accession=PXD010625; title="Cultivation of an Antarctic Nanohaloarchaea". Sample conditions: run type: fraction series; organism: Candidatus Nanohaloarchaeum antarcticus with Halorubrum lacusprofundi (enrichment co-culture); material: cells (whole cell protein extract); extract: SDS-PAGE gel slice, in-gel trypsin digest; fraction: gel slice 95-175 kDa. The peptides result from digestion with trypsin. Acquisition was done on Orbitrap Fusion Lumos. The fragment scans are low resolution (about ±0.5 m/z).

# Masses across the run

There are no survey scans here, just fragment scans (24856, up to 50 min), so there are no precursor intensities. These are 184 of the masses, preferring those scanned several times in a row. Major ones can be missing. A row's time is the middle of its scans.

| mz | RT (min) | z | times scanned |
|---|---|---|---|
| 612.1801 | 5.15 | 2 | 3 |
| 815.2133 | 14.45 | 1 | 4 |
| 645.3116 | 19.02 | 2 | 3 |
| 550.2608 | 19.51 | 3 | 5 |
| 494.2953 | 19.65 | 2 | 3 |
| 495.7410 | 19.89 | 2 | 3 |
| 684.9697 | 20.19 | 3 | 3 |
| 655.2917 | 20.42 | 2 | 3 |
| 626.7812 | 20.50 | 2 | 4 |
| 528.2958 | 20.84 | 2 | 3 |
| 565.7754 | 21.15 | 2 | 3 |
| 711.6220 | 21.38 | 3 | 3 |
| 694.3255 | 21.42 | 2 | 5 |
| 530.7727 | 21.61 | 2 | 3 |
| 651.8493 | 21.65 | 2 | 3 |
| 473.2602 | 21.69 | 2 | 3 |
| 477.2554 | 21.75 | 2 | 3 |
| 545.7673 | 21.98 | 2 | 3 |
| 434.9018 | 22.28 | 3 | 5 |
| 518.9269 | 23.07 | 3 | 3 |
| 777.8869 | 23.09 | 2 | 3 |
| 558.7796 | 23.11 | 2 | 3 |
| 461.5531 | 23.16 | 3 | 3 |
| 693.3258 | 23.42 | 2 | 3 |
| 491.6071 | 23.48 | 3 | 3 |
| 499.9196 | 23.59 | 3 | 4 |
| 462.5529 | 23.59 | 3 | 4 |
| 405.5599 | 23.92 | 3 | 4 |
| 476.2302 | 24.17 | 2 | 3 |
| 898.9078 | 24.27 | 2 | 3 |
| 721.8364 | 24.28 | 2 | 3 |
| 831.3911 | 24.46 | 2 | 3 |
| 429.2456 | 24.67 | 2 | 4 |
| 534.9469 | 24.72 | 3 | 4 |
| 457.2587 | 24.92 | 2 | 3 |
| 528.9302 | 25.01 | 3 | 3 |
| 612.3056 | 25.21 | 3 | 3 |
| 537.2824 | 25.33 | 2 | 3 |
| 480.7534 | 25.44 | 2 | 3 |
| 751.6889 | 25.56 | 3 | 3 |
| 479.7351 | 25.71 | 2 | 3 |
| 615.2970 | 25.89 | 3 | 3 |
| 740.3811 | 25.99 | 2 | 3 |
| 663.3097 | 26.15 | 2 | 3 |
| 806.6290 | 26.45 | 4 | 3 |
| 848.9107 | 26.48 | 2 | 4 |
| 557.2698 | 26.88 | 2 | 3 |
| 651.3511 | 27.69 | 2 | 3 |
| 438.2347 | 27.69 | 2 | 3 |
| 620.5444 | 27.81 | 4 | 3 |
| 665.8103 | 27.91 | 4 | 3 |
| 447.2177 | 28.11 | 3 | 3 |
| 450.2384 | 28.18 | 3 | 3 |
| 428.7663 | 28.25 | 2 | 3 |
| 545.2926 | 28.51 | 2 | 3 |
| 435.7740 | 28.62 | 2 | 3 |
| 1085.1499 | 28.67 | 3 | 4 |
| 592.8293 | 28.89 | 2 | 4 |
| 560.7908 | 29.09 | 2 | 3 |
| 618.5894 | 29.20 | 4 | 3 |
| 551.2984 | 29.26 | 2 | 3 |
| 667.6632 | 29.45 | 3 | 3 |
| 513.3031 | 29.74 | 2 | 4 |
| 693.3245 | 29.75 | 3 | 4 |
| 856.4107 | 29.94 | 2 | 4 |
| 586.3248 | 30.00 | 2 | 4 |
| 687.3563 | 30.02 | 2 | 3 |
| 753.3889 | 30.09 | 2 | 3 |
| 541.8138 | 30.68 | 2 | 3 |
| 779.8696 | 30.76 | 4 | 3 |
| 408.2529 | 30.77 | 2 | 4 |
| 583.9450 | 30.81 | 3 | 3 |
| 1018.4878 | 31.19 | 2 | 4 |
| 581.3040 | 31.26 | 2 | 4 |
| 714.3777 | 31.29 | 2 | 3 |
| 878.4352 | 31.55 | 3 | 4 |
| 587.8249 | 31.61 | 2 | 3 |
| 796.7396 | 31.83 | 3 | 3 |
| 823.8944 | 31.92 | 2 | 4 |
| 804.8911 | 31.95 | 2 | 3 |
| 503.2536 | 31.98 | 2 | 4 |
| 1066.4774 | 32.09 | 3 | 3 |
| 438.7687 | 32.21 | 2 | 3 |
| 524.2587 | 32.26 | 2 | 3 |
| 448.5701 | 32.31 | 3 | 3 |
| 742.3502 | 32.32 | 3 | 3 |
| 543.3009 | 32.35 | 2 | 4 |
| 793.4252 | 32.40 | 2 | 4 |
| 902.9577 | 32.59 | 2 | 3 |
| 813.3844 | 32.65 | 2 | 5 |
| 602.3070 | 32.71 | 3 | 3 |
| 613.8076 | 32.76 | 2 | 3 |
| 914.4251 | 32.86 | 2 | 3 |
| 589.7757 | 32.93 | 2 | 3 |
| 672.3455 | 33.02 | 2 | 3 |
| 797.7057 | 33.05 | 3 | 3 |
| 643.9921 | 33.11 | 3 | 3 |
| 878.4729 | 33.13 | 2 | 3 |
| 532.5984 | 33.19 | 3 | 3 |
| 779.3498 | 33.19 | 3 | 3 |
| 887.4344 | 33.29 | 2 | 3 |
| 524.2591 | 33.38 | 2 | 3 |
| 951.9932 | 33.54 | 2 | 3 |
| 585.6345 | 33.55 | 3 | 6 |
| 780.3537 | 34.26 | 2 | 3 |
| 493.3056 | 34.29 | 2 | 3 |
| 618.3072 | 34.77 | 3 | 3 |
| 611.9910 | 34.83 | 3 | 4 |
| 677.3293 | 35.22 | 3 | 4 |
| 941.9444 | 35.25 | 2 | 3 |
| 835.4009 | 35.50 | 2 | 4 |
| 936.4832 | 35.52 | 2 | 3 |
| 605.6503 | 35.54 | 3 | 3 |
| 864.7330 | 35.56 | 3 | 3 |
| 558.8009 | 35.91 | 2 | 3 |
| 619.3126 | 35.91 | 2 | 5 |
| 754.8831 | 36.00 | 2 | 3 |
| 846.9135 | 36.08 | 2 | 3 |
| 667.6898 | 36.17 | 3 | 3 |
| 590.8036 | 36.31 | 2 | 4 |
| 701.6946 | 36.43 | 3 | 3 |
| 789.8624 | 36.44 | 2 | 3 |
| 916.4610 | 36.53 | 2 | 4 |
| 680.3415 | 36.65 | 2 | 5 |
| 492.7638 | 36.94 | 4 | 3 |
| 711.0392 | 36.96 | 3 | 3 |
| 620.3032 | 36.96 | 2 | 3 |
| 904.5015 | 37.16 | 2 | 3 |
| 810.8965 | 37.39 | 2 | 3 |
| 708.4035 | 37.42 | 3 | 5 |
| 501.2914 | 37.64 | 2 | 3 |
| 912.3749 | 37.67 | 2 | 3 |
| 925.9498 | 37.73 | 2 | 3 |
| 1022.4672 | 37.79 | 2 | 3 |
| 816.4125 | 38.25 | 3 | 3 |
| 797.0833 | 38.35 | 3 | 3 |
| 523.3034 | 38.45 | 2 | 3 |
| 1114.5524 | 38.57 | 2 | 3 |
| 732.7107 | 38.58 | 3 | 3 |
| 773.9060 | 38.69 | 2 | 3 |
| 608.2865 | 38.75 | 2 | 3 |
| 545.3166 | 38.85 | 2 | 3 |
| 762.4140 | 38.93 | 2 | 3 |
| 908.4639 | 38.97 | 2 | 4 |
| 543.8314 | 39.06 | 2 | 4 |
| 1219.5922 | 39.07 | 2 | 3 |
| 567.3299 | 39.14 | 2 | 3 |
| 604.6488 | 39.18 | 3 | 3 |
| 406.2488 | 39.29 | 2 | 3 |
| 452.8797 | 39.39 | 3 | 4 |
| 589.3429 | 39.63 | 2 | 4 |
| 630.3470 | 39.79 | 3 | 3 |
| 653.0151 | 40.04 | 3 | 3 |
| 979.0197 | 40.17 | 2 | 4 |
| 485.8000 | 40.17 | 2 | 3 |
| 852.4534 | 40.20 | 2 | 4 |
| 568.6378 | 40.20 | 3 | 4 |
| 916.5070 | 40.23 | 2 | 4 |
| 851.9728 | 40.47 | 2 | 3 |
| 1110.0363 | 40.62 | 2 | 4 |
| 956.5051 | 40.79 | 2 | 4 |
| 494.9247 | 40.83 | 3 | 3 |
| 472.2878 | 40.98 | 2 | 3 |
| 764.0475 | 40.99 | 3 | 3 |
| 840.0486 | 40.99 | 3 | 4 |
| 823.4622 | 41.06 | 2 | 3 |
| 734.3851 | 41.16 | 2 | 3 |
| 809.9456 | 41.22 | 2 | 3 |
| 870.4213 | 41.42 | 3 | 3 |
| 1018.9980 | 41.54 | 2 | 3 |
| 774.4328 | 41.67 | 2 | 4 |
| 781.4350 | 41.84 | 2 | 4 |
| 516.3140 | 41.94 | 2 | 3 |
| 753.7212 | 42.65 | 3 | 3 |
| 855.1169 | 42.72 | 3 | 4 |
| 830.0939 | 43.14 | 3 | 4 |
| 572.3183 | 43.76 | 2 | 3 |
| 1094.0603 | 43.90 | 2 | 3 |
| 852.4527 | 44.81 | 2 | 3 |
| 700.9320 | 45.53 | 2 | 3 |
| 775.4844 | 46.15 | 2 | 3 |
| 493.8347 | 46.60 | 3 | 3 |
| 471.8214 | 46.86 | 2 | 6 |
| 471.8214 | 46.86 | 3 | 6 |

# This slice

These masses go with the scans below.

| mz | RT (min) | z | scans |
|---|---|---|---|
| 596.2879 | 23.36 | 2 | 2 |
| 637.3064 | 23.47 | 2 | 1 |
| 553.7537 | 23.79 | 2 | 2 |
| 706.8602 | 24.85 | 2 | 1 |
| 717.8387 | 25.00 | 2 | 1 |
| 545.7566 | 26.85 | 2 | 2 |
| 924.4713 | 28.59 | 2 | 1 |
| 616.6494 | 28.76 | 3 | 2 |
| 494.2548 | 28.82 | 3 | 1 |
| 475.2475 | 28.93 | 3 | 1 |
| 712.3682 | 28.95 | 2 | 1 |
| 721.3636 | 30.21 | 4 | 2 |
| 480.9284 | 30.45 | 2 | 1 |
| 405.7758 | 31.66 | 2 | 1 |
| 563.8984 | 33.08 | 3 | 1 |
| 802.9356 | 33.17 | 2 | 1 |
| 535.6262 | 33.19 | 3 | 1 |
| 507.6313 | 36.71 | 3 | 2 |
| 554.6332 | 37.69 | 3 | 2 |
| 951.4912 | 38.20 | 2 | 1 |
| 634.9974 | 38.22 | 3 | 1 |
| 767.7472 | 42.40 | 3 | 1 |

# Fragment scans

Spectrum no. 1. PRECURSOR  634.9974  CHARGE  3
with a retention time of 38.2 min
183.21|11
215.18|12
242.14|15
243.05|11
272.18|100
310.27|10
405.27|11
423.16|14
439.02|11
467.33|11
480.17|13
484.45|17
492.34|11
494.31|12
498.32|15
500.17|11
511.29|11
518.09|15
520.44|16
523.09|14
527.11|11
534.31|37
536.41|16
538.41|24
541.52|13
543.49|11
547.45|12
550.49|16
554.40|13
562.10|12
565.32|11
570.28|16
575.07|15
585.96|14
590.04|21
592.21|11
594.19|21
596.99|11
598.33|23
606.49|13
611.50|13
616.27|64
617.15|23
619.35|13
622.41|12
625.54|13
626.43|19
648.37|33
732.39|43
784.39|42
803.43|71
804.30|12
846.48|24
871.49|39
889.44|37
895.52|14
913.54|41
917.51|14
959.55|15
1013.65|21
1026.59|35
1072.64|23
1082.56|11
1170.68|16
Assignments: 272.18 (y2+); 534.31 (y4+); 732.39 (y6+); 803.43 (y7+); 1013.65 (y9+); 242.14 (b2+); 648.37 (b5+); 889.44 (b8+); 550.49 (b10++); 1170.68 (b11+); 585.96 (b11++); 784.39 (b7-H2O+); 626.43 (b12-H2O++); 804.30 (y7+ 13C)
Best hit: LQQDYPGSPIAVVFDPR picked at isotope +1
Match confidence: confident
Competing matches: none close

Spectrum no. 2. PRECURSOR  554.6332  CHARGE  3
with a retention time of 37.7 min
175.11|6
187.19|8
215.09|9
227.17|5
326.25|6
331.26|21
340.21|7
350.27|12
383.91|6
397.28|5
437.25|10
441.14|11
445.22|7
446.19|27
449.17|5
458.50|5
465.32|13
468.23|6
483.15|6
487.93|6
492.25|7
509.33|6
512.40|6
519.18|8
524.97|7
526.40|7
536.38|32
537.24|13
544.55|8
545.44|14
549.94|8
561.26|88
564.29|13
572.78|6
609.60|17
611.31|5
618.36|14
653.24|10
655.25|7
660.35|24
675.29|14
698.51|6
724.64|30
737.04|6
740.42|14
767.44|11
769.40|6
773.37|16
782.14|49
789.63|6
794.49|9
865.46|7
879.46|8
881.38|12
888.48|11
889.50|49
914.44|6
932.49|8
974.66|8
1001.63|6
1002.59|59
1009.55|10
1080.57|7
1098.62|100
Assignments: 175.11 (y1+); 331.26 (y3+); 446.19 (y4+); 561.26 (y5+); 660.35 (y6+); 773.37 (y7+); 888.48 (y8+); 1001.63 (y9+); 1098.62 (y10+); 549.94 (y10++); 618.36 (y11++); 675.29 (y12++); 724.64 (y13++); 782.14 (y14++); 215.09 (b2+); 564.29 (b5+); 889.50 (b8+); 1002.59 (b9+); 1080.57 (y10-H2O+); 187.19 (a2+); 536.38 (a5+)
Best hit: VDVLHPLDLVDDVGR
Match confidence: confident
Competing matches: none close

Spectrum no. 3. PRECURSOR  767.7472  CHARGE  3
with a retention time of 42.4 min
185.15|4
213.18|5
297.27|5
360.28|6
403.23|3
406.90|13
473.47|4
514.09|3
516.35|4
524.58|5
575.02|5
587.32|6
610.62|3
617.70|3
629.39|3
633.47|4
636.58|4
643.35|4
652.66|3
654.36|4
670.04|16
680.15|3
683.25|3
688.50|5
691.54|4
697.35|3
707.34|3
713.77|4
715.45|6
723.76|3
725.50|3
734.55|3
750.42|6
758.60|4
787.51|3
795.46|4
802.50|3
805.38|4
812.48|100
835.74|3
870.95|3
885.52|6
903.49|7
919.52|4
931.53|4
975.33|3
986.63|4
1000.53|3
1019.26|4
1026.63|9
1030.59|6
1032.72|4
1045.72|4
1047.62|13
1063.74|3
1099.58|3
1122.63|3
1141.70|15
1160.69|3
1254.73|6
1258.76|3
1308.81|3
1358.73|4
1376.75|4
Assignments: 403.23 (y3+); 516.35 (y4+); 587.32 (y5+); 715.45 (y6+); 812.48 (y7+); 406.90 (y7++); 1026.63 (y9+); 1141.70 (y10+); 1254.73 (y11+); 213.18 (b2+); 360.28 (b3+); 473.47 (b4+); 633.47 (b5+); 734.55 (b6+); 805.38 (b7+); 919.52 (b8+); 1047.62 (b9+); 1160.69 (b10+); 1376.75 (b12+); 795.46 (y7-NH3+); 787.51 (b7-H2O+); 1030.59 (b9-NH3+); 629.39 (b11-H2O++); 1358.73 (b12-H2O+); 185.15 (a2+)
Best hit: VLFIC(cam)TANQLDTIPQALLDR
Match confidence: confident
Competing matches: none close

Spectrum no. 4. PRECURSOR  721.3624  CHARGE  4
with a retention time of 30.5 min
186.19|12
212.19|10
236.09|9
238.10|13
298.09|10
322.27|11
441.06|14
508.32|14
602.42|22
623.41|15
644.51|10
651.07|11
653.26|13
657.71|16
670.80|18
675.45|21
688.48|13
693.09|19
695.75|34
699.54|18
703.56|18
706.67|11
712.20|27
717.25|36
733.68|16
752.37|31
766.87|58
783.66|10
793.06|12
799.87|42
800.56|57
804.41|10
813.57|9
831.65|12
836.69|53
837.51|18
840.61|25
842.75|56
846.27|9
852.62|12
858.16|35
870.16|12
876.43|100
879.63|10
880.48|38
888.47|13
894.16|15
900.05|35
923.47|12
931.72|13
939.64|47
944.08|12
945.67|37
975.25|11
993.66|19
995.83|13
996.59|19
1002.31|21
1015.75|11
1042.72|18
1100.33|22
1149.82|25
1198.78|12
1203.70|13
Assignments: 322.27 (y2+); 508.32 (y4+); 623.41 (y5+); 752.37 (y6+); 880.48 (y7+); 993.66 (y8+); 1203.70 (y10+); 602.42 (y10++); 1042.72 (y17++); 695.75 (y17+++); 1100.33 (y18++); 1149.82 (y19++); 799.87 (y20+++); 842.75 (y21+++); 876.43 (y22+++); 900.05 (y23+++); 186.19 (b3+); 840.61 (b16++); 945.67 (b18++); 1002.31 (b19++); 831.65 (b16-H2O++); 766.87 (y19+++ or b15-H2O++); 717.25 (prec-H2O++++)
Best hit: GGAATQVVDHEDRLTEPLIKEDGEFR
Match confidence: confident
Competing matches: none close

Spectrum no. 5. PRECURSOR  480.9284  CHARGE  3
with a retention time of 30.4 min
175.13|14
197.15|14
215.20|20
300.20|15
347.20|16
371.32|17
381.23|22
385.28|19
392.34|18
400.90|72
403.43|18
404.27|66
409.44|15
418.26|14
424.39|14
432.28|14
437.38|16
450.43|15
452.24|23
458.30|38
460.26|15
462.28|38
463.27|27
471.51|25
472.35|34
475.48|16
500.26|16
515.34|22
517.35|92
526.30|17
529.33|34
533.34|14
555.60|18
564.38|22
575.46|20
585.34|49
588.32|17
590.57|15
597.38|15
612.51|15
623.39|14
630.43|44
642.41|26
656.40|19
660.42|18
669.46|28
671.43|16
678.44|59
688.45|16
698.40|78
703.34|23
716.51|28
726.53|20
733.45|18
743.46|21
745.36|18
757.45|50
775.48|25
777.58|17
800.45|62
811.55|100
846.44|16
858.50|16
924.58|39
Assignments: no ion series assigned
Best hit: no confident match

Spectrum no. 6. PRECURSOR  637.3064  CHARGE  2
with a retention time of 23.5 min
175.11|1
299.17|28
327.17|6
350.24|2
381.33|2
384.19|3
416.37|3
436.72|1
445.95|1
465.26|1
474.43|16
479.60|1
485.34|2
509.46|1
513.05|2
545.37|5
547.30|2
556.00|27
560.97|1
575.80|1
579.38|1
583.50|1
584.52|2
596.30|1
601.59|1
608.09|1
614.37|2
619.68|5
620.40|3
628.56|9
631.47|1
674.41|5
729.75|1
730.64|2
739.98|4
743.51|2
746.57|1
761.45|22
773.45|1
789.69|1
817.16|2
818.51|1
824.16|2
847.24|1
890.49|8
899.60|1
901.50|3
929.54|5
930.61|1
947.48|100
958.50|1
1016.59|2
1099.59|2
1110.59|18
Assignments: 416.37 (y3+); 545.37 (y4+); 674.41 (y5+); 761.45 (y6+); 890.49 (y7+); 947.48 (y8+); 474.43 (y8++); 1110.59 (y9+); 556.00 (y9++); 327.17 (b2+); 384.19 (b3+); 929.54 (y8-H2O+); 299.17 (a2+); 628.56 (prec-H2O++); 930.61 (y8-H2O+ 13C)
Best hit: YYGESEEKLR
Match confidence: confident
Competing matches: none close

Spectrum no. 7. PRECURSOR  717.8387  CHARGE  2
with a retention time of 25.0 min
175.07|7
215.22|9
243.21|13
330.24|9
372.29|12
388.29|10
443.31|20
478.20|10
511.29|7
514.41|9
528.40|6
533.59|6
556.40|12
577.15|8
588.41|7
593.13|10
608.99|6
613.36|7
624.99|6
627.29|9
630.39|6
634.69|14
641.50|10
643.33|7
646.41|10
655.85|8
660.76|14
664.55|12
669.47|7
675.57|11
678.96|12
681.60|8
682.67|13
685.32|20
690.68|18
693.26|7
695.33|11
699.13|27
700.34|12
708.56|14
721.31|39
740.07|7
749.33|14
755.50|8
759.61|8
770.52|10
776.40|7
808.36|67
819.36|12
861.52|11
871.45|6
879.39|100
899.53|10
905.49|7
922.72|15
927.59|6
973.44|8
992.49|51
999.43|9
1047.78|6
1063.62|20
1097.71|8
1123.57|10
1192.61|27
Assignments: 175.07 (y1+); 478.20 (y4+); 721.31 (y7+); 808.36 (y8+); 879.39 (y9+); 992.49 (y10+); 1063.62 (y11+); 1192.61 (y12+); 243.21 (b2+); 372.29 (b3+); 443.31 (b4+); 556.40 (b5+); 627.29 (b6+); 646.41 (y6-H2O+); 215.22 (a2+); 528.40 (a5+)
Best hit: LEEALASGADSSER
Match confidence: confident
Competing matches: none close

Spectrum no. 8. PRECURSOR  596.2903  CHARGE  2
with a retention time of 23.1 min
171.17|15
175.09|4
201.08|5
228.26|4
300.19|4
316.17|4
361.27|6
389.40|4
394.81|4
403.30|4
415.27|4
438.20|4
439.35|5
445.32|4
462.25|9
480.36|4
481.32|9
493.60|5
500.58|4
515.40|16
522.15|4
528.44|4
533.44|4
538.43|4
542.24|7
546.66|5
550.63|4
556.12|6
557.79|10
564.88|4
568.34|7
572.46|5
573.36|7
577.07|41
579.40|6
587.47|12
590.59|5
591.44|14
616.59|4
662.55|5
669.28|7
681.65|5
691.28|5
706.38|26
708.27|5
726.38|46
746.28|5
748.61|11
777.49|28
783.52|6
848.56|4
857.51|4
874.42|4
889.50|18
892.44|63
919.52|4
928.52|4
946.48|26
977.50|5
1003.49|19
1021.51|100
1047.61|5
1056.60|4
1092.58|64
Assignments: 361.27 (y3+); 462.25 (y4+); 591.44 (y5+); 706.38 (y6+); 777.49 (y7+); 892.44 (y8+); 1021.51 (y9+); 1092.58 (y10+); 171.17 (b2+); 300.19 (b3+); 415.27 (b4+); 445.32 (y4-NH3+); 874.42 (y8-H2O+); 1003.49 (y9-H2O+); 587.47 (prec-H2O++)
Best hit: VAEDADETTLK
Match confidence: confident
Competing matches: none close

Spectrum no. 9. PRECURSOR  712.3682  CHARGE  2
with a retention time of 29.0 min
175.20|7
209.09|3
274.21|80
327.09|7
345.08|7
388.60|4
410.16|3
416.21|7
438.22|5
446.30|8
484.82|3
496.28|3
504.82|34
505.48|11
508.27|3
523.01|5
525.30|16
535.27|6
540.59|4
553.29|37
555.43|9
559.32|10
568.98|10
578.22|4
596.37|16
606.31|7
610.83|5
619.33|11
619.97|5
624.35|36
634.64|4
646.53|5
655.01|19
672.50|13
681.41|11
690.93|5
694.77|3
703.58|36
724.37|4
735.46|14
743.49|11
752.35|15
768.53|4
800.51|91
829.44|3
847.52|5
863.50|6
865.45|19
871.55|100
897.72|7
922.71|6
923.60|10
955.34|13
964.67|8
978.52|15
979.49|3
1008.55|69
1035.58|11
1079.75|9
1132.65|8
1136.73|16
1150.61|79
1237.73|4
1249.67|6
Assignments: 175.20 (y1+); 274.21 (y2+); 446.30 (y4+); 559.32 (y5+); 672.50 (y6+); 743.49 (y7+); 800.51 (y8+); 871.55 (y9+); 1008.55 (y10+); 504.82 (y10++); 1079.75 (y11+); 540.59 (y11++); 1136.73 (y12+); 568.98 (y12++); 1237.73 (y13+); 619.33 (y13++); 655.01 (y14++); 345.08 (b4+); 416.21 (b5+); 553.29 (b6+); 624.35 (b7+); 681.41 (b8+); 752.35 (b9+); 865.45 (b10+); 978.52 (b11+); 1035.58 (b12+); 1150.61 (b13+); 1249.67 (b14+); 327.09 (b4-H2O+); 535.27 (b6-H2O+); 606.31 (b7-H2O+); 847.52 (b10-H2O+); 1132.65 (b13-H2O+); 525.30 (a6+); 596.37 (a7+); 724.37 (a9+); 703.58 (prec-H2O++); 979.49 (b11+ 13C)
Best hit: DATGAHAGALLGDVR
Match confidence: confident
Competing matches: none close

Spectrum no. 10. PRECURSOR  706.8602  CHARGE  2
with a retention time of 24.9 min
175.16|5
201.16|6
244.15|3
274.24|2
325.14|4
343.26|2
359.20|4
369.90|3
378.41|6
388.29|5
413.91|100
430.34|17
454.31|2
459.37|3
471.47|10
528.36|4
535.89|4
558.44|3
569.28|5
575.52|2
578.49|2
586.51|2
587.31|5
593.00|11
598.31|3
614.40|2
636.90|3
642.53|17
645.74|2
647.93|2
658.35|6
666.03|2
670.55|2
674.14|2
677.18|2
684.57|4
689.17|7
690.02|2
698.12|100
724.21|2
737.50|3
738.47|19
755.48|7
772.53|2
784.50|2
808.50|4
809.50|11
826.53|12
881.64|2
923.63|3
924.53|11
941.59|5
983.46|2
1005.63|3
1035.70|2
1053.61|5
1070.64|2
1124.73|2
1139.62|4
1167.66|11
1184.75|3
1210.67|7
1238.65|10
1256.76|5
Assignments: 175.16 (y1+); 274.24 (y2+); 430.34 (y3+); 826.53 (y7+); 413.91 (y7++); 941.59 (y8+); 471.47 (y8++); 1070.64 (y9+); 535.89 (y9++); 1184.75 (y10+); 593.00 (y10++); 642.53 (y11++); 343.26 (b3+); 587.31 (b5+); 983.46 (b9+); 1139.62 (b10+); 1238.65 (b11+); 528.36 (y4-NH3+); 738.47 (y6-NH3+); 808.50 (y7-H2O+); 809.50 (y7-NH3+); 923.63 (y8-H2O+); 924.53 (y8-NH3+); 1053.61 (y9-NH3+); 1167.66 (y10-NH3+); 325.14 (b3-H2O+); 454.31 (b4-H2O+); 569.28 (b5-H2O+); 201.16 (a2+); 1210.67 (a11+); 698.12 (prec-H2O++)
Best hit: EVNEDAPIDRVR
Match confidence: confident
Competing matches: none close

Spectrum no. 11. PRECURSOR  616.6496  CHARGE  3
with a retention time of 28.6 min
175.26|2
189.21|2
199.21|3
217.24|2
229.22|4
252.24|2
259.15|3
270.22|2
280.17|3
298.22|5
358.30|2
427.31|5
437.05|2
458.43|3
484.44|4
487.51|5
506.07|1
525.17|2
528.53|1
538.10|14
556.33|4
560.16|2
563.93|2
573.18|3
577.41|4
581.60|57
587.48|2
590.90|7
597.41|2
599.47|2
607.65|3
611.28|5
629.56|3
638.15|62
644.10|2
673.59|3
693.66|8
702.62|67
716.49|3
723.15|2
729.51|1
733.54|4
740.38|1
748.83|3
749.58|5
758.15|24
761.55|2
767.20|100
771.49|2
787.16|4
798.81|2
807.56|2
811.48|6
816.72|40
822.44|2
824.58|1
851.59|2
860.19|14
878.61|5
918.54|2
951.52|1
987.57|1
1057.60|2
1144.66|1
Assignments: 458.43 (y4+); 716.49 (y6+); 487.51 (y8++); 538.10 (y9++); 581.60 (y10++); 638.15 (y11++); 702.62 (y12++); 767.20 (y13++); 816.72 (y14++); 860.19 (y15++); 217.24 (b2+); 229.22 (y2-NH3+); 693.66 (y12-H2O++); 758.15 (y13-H2O++); 199.21 (b2-H2O+); 298.22 (b3-H2O+); 427.31 (b4-H2O+); 556.33 (b5-H2O+)
Best hit: ESVEELSTTREEIVAR
Match confidence: confident
Competing matches: none close

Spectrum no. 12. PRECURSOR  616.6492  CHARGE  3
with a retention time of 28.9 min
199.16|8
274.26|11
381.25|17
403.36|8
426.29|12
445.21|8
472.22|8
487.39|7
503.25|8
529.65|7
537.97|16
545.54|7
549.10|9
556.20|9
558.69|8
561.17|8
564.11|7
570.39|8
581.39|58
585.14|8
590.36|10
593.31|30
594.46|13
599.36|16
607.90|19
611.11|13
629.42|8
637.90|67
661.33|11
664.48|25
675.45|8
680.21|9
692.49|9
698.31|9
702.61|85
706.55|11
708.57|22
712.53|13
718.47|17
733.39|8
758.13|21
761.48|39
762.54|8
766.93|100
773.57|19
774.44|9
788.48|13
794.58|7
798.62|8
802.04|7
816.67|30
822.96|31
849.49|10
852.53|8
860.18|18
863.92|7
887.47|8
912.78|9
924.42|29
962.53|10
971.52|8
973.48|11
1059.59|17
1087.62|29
The same precursor as scan 11 and at about the same time. The peaks in common include that scan's y8++, y9++, y10++, y11++, y12++, y13++, y14++ and y15++.
Assignments: 973.48 (y8+); 487.39 (y8++); 537.97 (y9++); 581.39 (y10++); 637.90 (y11++); 702.61 (y12++); 766.93 (y13++); 816.67 (y14++); 860.18 (y15++); 445.21 (b4+); 802.04 (b14++); 570.39 (y5-NH3+); 698.31 (y6-H2O+); 199.16 (b2-H2O+); 556.20 (b5-H2O+)
Best hit: ESVEELSTTREEIVAR
Match confidence: confident
Competing matches: none close

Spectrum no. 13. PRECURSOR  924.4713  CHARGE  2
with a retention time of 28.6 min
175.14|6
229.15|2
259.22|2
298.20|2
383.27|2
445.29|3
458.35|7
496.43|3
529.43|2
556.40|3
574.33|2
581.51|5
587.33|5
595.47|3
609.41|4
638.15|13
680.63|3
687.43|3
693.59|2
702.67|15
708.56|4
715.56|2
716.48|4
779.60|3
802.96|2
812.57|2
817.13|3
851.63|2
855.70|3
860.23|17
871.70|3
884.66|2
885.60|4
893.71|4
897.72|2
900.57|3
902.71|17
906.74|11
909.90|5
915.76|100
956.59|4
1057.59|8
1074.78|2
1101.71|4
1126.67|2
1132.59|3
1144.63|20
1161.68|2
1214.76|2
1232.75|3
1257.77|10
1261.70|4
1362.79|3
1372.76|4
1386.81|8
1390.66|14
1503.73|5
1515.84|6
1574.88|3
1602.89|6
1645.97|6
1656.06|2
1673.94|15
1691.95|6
Same neutral mass as scan 11, in a different charge state and at about the same time. Shared peaks include that scan's y4+, y6+, y10++, y11++, y12++ and y15++.
Assignments: 175.14 (y1+); 458.35 (y4+); 587.33 (y5+); 716.48 (y6+); 1161.68 (y10+); 581.51 (y10++); 638.15 (y11++); 702.67 (y12++); 860.23 (y15++); 445.29 (b4+); 574.33 (b5+); 687.43 (b6+); 1132.59 (b10+); 1261.70 (b11+); 1390.66 (b12+); 1503.73 (b13+); 1602.89 (b14+); 1673.94 (b15+); 229.15 (y2-NH3+); 956.59 (y8-NH3+); 1057.59 (y9-NH3+); 1144.63 (y10-NH3+); 1257.77 (y11-NH3+); 1386.81 (y12-NH3+); 1515.84 (y13-NH3+); 298.20 (b3-H2O+); 556.40 (b5-H2O+); 1372.76 (b12-H2O+); 1574.88 (a14+); 915.76 (prec-H2O++)
Best hit: ESVEELSTTREEIVAR
Match confidence: confident
Competing matches: none close

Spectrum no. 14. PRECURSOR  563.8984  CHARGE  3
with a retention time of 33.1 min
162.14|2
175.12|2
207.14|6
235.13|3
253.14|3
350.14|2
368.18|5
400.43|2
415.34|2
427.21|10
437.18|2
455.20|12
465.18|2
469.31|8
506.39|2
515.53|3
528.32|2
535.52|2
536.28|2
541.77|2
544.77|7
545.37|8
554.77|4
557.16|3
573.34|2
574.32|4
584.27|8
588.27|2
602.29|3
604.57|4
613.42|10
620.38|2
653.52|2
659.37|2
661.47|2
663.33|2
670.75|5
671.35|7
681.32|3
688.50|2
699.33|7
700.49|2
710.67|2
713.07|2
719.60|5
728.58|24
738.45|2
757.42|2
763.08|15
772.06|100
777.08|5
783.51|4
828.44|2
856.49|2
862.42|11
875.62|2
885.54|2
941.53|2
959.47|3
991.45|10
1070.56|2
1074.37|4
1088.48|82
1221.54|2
Assignments: 175.12 (y1+); 469.31 (y3+); 862.42 (y6+); 1088.48 (y8+); 613.42 (y9++); 670.75 (y10++); 728.58 (y11++); 772.06 (y12++); 235.13 (b2+); 465.18 (b4+); 602.29 (b5+); 828.44 (b7+); 1070.56 (y8-H2O+); 763.08 (y12-H2O++); 207.14 (a2+); 437.18 (a4+); 584.27 (y4+ or b5-H2O+); 991.45 (y7+ or b8+)
Best hit: FSDDHPEYDDFFR
Match confidence: confident
Competing matches: none close

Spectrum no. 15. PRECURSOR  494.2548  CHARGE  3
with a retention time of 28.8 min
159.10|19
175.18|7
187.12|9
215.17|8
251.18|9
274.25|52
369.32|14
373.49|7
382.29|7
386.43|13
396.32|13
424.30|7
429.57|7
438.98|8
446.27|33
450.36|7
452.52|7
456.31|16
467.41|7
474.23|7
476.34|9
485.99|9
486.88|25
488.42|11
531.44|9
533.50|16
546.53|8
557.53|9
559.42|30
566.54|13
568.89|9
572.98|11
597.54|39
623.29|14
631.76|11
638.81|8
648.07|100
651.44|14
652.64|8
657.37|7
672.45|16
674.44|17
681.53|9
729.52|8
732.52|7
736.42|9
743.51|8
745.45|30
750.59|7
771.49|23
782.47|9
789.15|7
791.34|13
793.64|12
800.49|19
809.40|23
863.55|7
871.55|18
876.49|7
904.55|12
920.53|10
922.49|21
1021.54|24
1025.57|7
Compared with scan 9, this peptide measures about 57.02 Da heavier. Recurring here: that scan's y1+, y2+, y4+, y5+, y6+, y7+, y8+ and y9+. Moved by the same mass, divided by the ion's charge: scan 9's b9+ to 809.40, b10+ to 922.49, y10++ to 533.50, y11++ to 568.89, y12++ to 597.54.
Assignments: 175.18 (y1+); 274.25 (y2+); 446.27 (y4+); 559.42 (y5+); 672.45 (y6+); 743.51 (y7+); 800.49 (y8+); 871.55 (y9+); 533.50 (y10++); 568.89 (y11++); 597.54 (y12++); 648.07 (y13++); 187.12 (b2+); 809.40 (b9+); 922.49 (b10+); 782.47 (y8-H2O+); 674.44 (y14-H2O++); 791.34 (b9-H2O+); 396.32 (b9-H2O++); 159.10 (a2+); 488.42 (prec-H2O+++)
Best hit: DATGAH(cam)AGALLGDVR
Match confidence: fairly confident
Competing matches: none close

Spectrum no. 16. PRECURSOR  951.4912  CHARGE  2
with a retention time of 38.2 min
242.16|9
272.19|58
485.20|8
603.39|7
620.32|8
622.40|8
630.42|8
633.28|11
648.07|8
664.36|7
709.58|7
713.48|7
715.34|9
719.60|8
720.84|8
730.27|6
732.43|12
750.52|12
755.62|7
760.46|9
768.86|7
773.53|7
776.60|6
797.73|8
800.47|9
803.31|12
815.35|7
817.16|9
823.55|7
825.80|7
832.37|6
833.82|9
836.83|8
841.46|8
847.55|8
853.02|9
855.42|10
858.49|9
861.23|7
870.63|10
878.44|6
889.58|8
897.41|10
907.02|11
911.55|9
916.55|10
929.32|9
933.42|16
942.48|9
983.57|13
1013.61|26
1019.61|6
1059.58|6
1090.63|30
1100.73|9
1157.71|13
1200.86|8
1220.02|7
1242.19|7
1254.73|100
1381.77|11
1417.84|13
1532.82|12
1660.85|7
Assignments: 272.19 (y2+); 633.28 (y5+); 732.43 (y6+); 916.55 (y8+); 1013.61 (y9+); 1100.73 (y10+); 1157.71 (y11+); 1254.73 (y12+); 1417.84 (y13+); 709.58 (y13++); 1532.82 (y14+); 1660.85 (y15+); 242.16 (b2+); 485.20 (b4+); 889.58 (b8+); 715.34 (y6-NH3+); 630.42 (b5-H2O+); 620.32 (a5+); 942.48 (prec-H2O++)
Best hit: LQQDYPGSPIAVVFDPR
Match confidence: confident
Competing matches: none close

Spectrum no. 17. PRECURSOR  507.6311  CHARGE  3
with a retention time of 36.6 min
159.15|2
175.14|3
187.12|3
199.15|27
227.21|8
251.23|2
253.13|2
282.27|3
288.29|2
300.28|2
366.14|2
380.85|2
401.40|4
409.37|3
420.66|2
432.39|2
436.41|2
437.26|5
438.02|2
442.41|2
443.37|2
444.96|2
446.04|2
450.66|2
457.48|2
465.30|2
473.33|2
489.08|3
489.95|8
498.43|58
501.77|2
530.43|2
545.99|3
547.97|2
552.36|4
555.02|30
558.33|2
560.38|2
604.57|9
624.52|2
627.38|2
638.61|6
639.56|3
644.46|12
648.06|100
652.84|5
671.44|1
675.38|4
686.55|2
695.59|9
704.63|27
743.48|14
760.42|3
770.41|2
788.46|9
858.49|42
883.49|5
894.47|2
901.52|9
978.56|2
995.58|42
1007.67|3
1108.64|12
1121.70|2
Assignments: 175.14 (y1+); 401.40 (y3+); 530.43 (y4+); 644.46 (y5+); 743.48 (y6+); 858.49 (y7+); 995.58 (y8+); 498.43 (y8++); 1108.64 (y9+); 555.02 (y9++); 604.57 (y10++); 648.06 (y11++); 704.63 (y12++); 227.21 (b2+); 545.99 (y9-H2O++); 695.59 (y12-H2O++); 760.42 (b7-H2O+); 199.15 (a2+)
Best hit: LLSVIHDVNELIR
Match confidence: confident
Competing matches: none close

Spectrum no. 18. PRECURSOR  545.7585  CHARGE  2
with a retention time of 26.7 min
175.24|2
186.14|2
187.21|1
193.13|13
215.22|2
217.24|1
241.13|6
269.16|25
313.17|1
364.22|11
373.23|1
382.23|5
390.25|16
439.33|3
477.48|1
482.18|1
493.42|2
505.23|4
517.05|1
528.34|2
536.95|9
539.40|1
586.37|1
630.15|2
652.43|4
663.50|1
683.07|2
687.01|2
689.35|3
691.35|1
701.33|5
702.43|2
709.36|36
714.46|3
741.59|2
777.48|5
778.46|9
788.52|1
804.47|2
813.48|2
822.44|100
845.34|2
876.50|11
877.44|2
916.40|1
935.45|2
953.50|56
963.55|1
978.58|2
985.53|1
Assignments: 390.25 (y4+); 505.23 (y5+); 652.43 (y6+); 709.36 (y7+); 822.44 (y8+); 953.50 (y9+); 269.16 (b2+); 382.23 (b3+); 439.33 (b4+); 586.37 (b5+); 701.33 (b6+); 935.45 (y9-H2O+); 364.22 (b3-H2O+); 241.13 (a2+); 536.95 (prec-H2O++); 702.43 (b6+ 13C)
Best hit: HMLGFDSGAR
Match confidence: confident
Competing matches: none close

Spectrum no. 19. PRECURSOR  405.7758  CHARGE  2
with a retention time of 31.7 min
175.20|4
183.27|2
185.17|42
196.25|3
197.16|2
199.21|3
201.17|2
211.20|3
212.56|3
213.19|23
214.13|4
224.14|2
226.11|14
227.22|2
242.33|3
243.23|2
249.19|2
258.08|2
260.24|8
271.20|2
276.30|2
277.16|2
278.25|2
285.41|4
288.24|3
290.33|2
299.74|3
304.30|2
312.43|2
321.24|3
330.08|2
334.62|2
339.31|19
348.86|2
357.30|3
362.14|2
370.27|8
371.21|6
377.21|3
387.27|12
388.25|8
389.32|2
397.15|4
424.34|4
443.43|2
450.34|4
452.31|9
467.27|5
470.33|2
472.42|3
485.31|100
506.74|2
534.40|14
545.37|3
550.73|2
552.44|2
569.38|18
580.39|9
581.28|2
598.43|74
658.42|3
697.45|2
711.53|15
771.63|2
Assignments: 260.24 (y2+); 388.25 (y3+); 485.31 (y4+); 598.43 (y5+); 299.74 (y5++); 711.53 (y6+); 213.19 (b2+); 370.27 (y3-H2O+); 580.39 (y5-H2O+); 534.40 (b5-NH3+); 185.17 (a2+); 389.32 (y3+ 13C); 581.28 (y5-H2O+ 13C)
Best hit: VIIPQLK
Match confidence: fairly confident
Competing matches: none close

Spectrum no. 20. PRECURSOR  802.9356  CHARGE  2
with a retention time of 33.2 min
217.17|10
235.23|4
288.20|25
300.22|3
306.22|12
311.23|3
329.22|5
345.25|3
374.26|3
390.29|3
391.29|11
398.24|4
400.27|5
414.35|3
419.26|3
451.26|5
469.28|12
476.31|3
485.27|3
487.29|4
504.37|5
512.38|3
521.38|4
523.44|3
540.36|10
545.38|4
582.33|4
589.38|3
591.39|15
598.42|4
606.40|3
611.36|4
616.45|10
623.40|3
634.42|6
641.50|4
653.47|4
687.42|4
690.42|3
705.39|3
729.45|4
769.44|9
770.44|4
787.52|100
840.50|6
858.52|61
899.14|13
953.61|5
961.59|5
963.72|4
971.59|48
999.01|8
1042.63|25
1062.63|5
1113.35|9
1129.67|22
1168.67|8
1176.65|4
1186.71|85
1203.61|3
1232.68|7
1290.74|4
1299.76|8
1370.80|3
Assignments: 390.29 (y4+); 504.37 (y5+); 591.39 (y6+); 690.42 (y7+); 787.52 (y8+); 858.52 (y9+); 971.59 (y10+); 1042.63 (y11+); 1129.67 (y12+); 1186.71 (y13+); 1299.76 (y14+); 1370.80 (y15+); 235.23 (b2+); 306.22 (b3+); 419.26 (b4+); 476.31 (b5+); 634.42 (b7+); 487.29 (y5-NH3+); 769.44 (y8-H2O+); 840.50 (y9-H2O+); 953.61 (y10-H2O+); 1168.67 (y13-H2O+); 217.17 (b2-H2O+); 288.20 (b3-H2O+); 545.38 (b6-H2O+); 616.45 (b7-H2O+); 391.29 (a4+); 606.40 (a7+)
Best hit: FSAIGSALAPVSNAATK
Match confidence: confident
Competing matches: none close

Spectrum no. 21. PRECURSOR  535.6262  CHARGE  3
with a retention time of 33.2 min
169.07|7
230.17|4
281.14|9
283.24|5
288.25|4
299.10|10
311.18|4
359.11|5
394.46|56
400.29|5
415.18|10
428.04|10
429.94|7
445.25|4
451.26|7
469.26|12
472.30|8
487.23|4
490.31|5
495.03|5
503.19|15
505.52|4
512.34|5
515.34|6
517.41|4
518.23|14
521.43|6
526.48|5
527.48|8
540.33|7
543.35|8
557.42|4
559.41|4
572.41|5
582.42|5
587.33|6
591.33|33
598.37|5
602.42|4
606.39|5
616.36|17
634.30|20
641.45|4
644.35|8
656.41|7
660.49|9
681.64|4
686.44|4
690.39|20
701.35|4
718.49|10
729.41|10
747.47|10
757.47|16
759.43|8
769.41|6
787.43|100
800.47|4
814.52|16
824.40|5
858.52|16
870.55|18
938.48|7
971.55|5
The same neutral mass as scan 20, in a different charge state and at about the same time. Shared peaks include scan 20's b7+, y6+, y7+, y8+, y9+ and y10+.
Assignments: 591.33 (y6+); 690.39 (y7+); 787.43 (y8+); 394.46 (y8++); 858.52 (y9+); 429.94 (y9++); 971.55 (y10+); 634.30 (b7+); 747.47 (b8+); 230.17 (y2-H2O+); 487.23 (y5-NH3+); 769.41 (y8-H2O+); 616.36 (b7-H2O+); 800.47 (b9-H2O+); 729.41 (y16++ or b8-H2O+)
Best hit: FSAIGSALAPVSNAATK
Match confidence: fairly confident
Competing matches: none close

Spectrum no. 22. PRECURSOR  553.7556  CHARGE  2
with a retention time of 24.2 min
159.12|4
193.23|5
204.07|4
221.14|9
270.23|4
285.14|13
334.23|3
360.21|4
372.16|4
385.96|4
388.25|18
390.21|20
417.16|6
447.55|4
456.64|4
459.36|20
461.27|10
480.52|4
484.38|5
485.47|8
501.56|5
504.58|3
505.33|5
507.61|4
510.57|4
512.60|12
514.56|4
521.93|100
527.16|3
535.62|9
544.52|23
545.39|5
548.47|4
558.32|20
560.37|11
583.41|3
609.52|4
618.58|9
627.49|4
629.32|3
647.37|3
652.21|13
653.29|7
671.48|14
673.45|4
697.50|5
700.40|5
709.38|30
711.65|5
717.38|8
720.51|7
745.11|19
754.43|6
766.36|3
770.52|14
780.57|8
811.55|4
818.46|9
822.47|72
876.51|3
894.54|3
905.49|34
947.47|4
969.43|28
Relative to scan 18, the neutral mass is about 15.99 Da heavier. The peaks in common include scan 18's y4+, y5+, y6+, y7+ and y8+. Shifted by that mass: that scan's b2+ to 285.14, b6+ to 717.38, y9+ to 969.43.
Assignments: 390.21 (y4+); 505.33 (y5+); 652.21 (y6+); 709.38 (y7+); 822.47 (y8+); 969.43 (y9+); 485.47 (y9++); 285.14 (b2+); 717.38 (b6+); 372.16 (y4-H2O+); 653.29 (y6+ 13C)
Best hit: HM(ox)LGFDSGAR
Match confidence: confident
Competing matches: none close

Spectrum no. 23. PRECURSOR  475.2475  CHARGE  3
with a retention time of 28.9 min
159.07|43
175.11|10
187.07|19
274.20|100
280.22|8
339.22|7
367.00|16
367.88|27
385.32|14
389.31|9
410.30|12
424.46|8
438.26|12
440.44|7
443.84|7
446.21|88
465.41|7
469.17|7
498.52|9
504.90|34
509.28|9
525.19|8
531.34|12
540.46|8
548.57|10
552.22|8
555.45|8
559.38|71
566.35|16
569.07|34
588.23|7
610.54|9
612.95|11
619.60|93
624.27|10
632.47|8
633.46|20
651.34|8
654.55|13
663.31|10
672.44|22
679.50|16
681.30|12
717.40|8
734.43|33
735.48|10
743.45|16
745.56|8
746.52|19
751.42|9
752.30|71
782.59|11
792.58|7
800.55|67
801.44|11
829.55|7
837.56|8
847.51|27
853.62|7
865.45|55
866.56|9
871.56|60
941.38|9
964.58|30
The same neutral mass as scan 9, at another charge and at about the same time. Shared peaks include scan 9's y6+, y7+, y8+, y9+, y10++, y11++, y12++ and y13++.
Assignments: 175.11 (y1+); 274.20 (y2+); 389.31 (y3+); 446.21 (y4+); 559.38 (y5+); 280.22 (y5++); 672.44 (y6+); 743.45 (y7+); 800.55 (y8+); 871.56 (y9+); 504.90 (y10++); 540.46 (y11++); 569.07 (y12++); 619.60 (y13++); 187.07 (b2+); 624.27 (b7+); 681.30 (b8+); 752.30 (b9+); 865.45 (b10+); 531.34 (y11-H2O++); 610.54 (y13-H2O++); 663.31 (b8-H2O+); 367.88 (b9-H2O++); 424.46 (b10-H2O++); 509.28 (b12-H2O++); 159.07 (a2+); 801.44 (y8+ 13C); 866.56 (b10+ 13C)
Best hit: DATGAHAGALLGDVR
Match confidence: confident
Competing matches: none close

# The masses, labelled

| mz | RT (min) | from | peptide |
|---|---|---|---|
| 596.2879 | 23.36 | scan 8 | VAEDADETTLK |
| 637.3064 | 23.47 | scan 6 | YYGESEEKLR |
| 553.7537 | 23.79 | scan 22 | HM(ox)LGFDSGAR |
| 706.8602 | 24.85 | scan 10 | EVNEDAPIDRVR |
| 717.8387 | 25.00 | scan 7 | LEEALASGADSSER |
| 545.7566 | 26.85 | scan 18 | HMLGFDSGAR |
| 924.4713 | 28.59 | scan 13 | ESVEELSTTREEIVAR |
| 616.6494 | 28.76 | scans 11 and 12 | ESVEELSTTREEIVAR |
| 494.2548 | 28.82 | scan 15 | DATGAH(cam)AGALLGDVR |
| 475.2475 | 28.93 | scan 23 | DATGAHAGALLGDVR |
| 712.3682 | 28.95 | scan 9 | DATGAHAGALLGDVR |
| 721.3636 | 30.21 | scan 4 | GGAATQVVDHEDRLTEPLIKEDGEFR |
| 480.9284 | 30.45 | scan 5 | no label |
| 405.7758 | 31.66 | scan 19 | VIIPQLK |
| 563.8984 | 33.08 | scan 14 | FSDDHPEYDDFFR |
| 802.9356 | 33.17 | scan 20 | FSAIGSALAPVSNAATK |
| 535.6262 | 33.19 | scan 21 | FSAIGSALAPVSNAATK |
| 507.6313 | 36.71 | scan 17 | LLSVIHDVNELIR |
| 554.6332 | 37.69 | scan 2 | VDVLHPLDLVDDVGR |
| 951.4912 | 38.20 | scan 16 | LQQDYPGSPIAVVFDPR |
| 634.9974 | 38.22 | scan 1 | LQQDYPGSPIAVVFDPR picked at isotope +1 |
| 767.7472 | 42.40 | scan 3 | VLFIC(cam)TANQLDTIPQALLDR |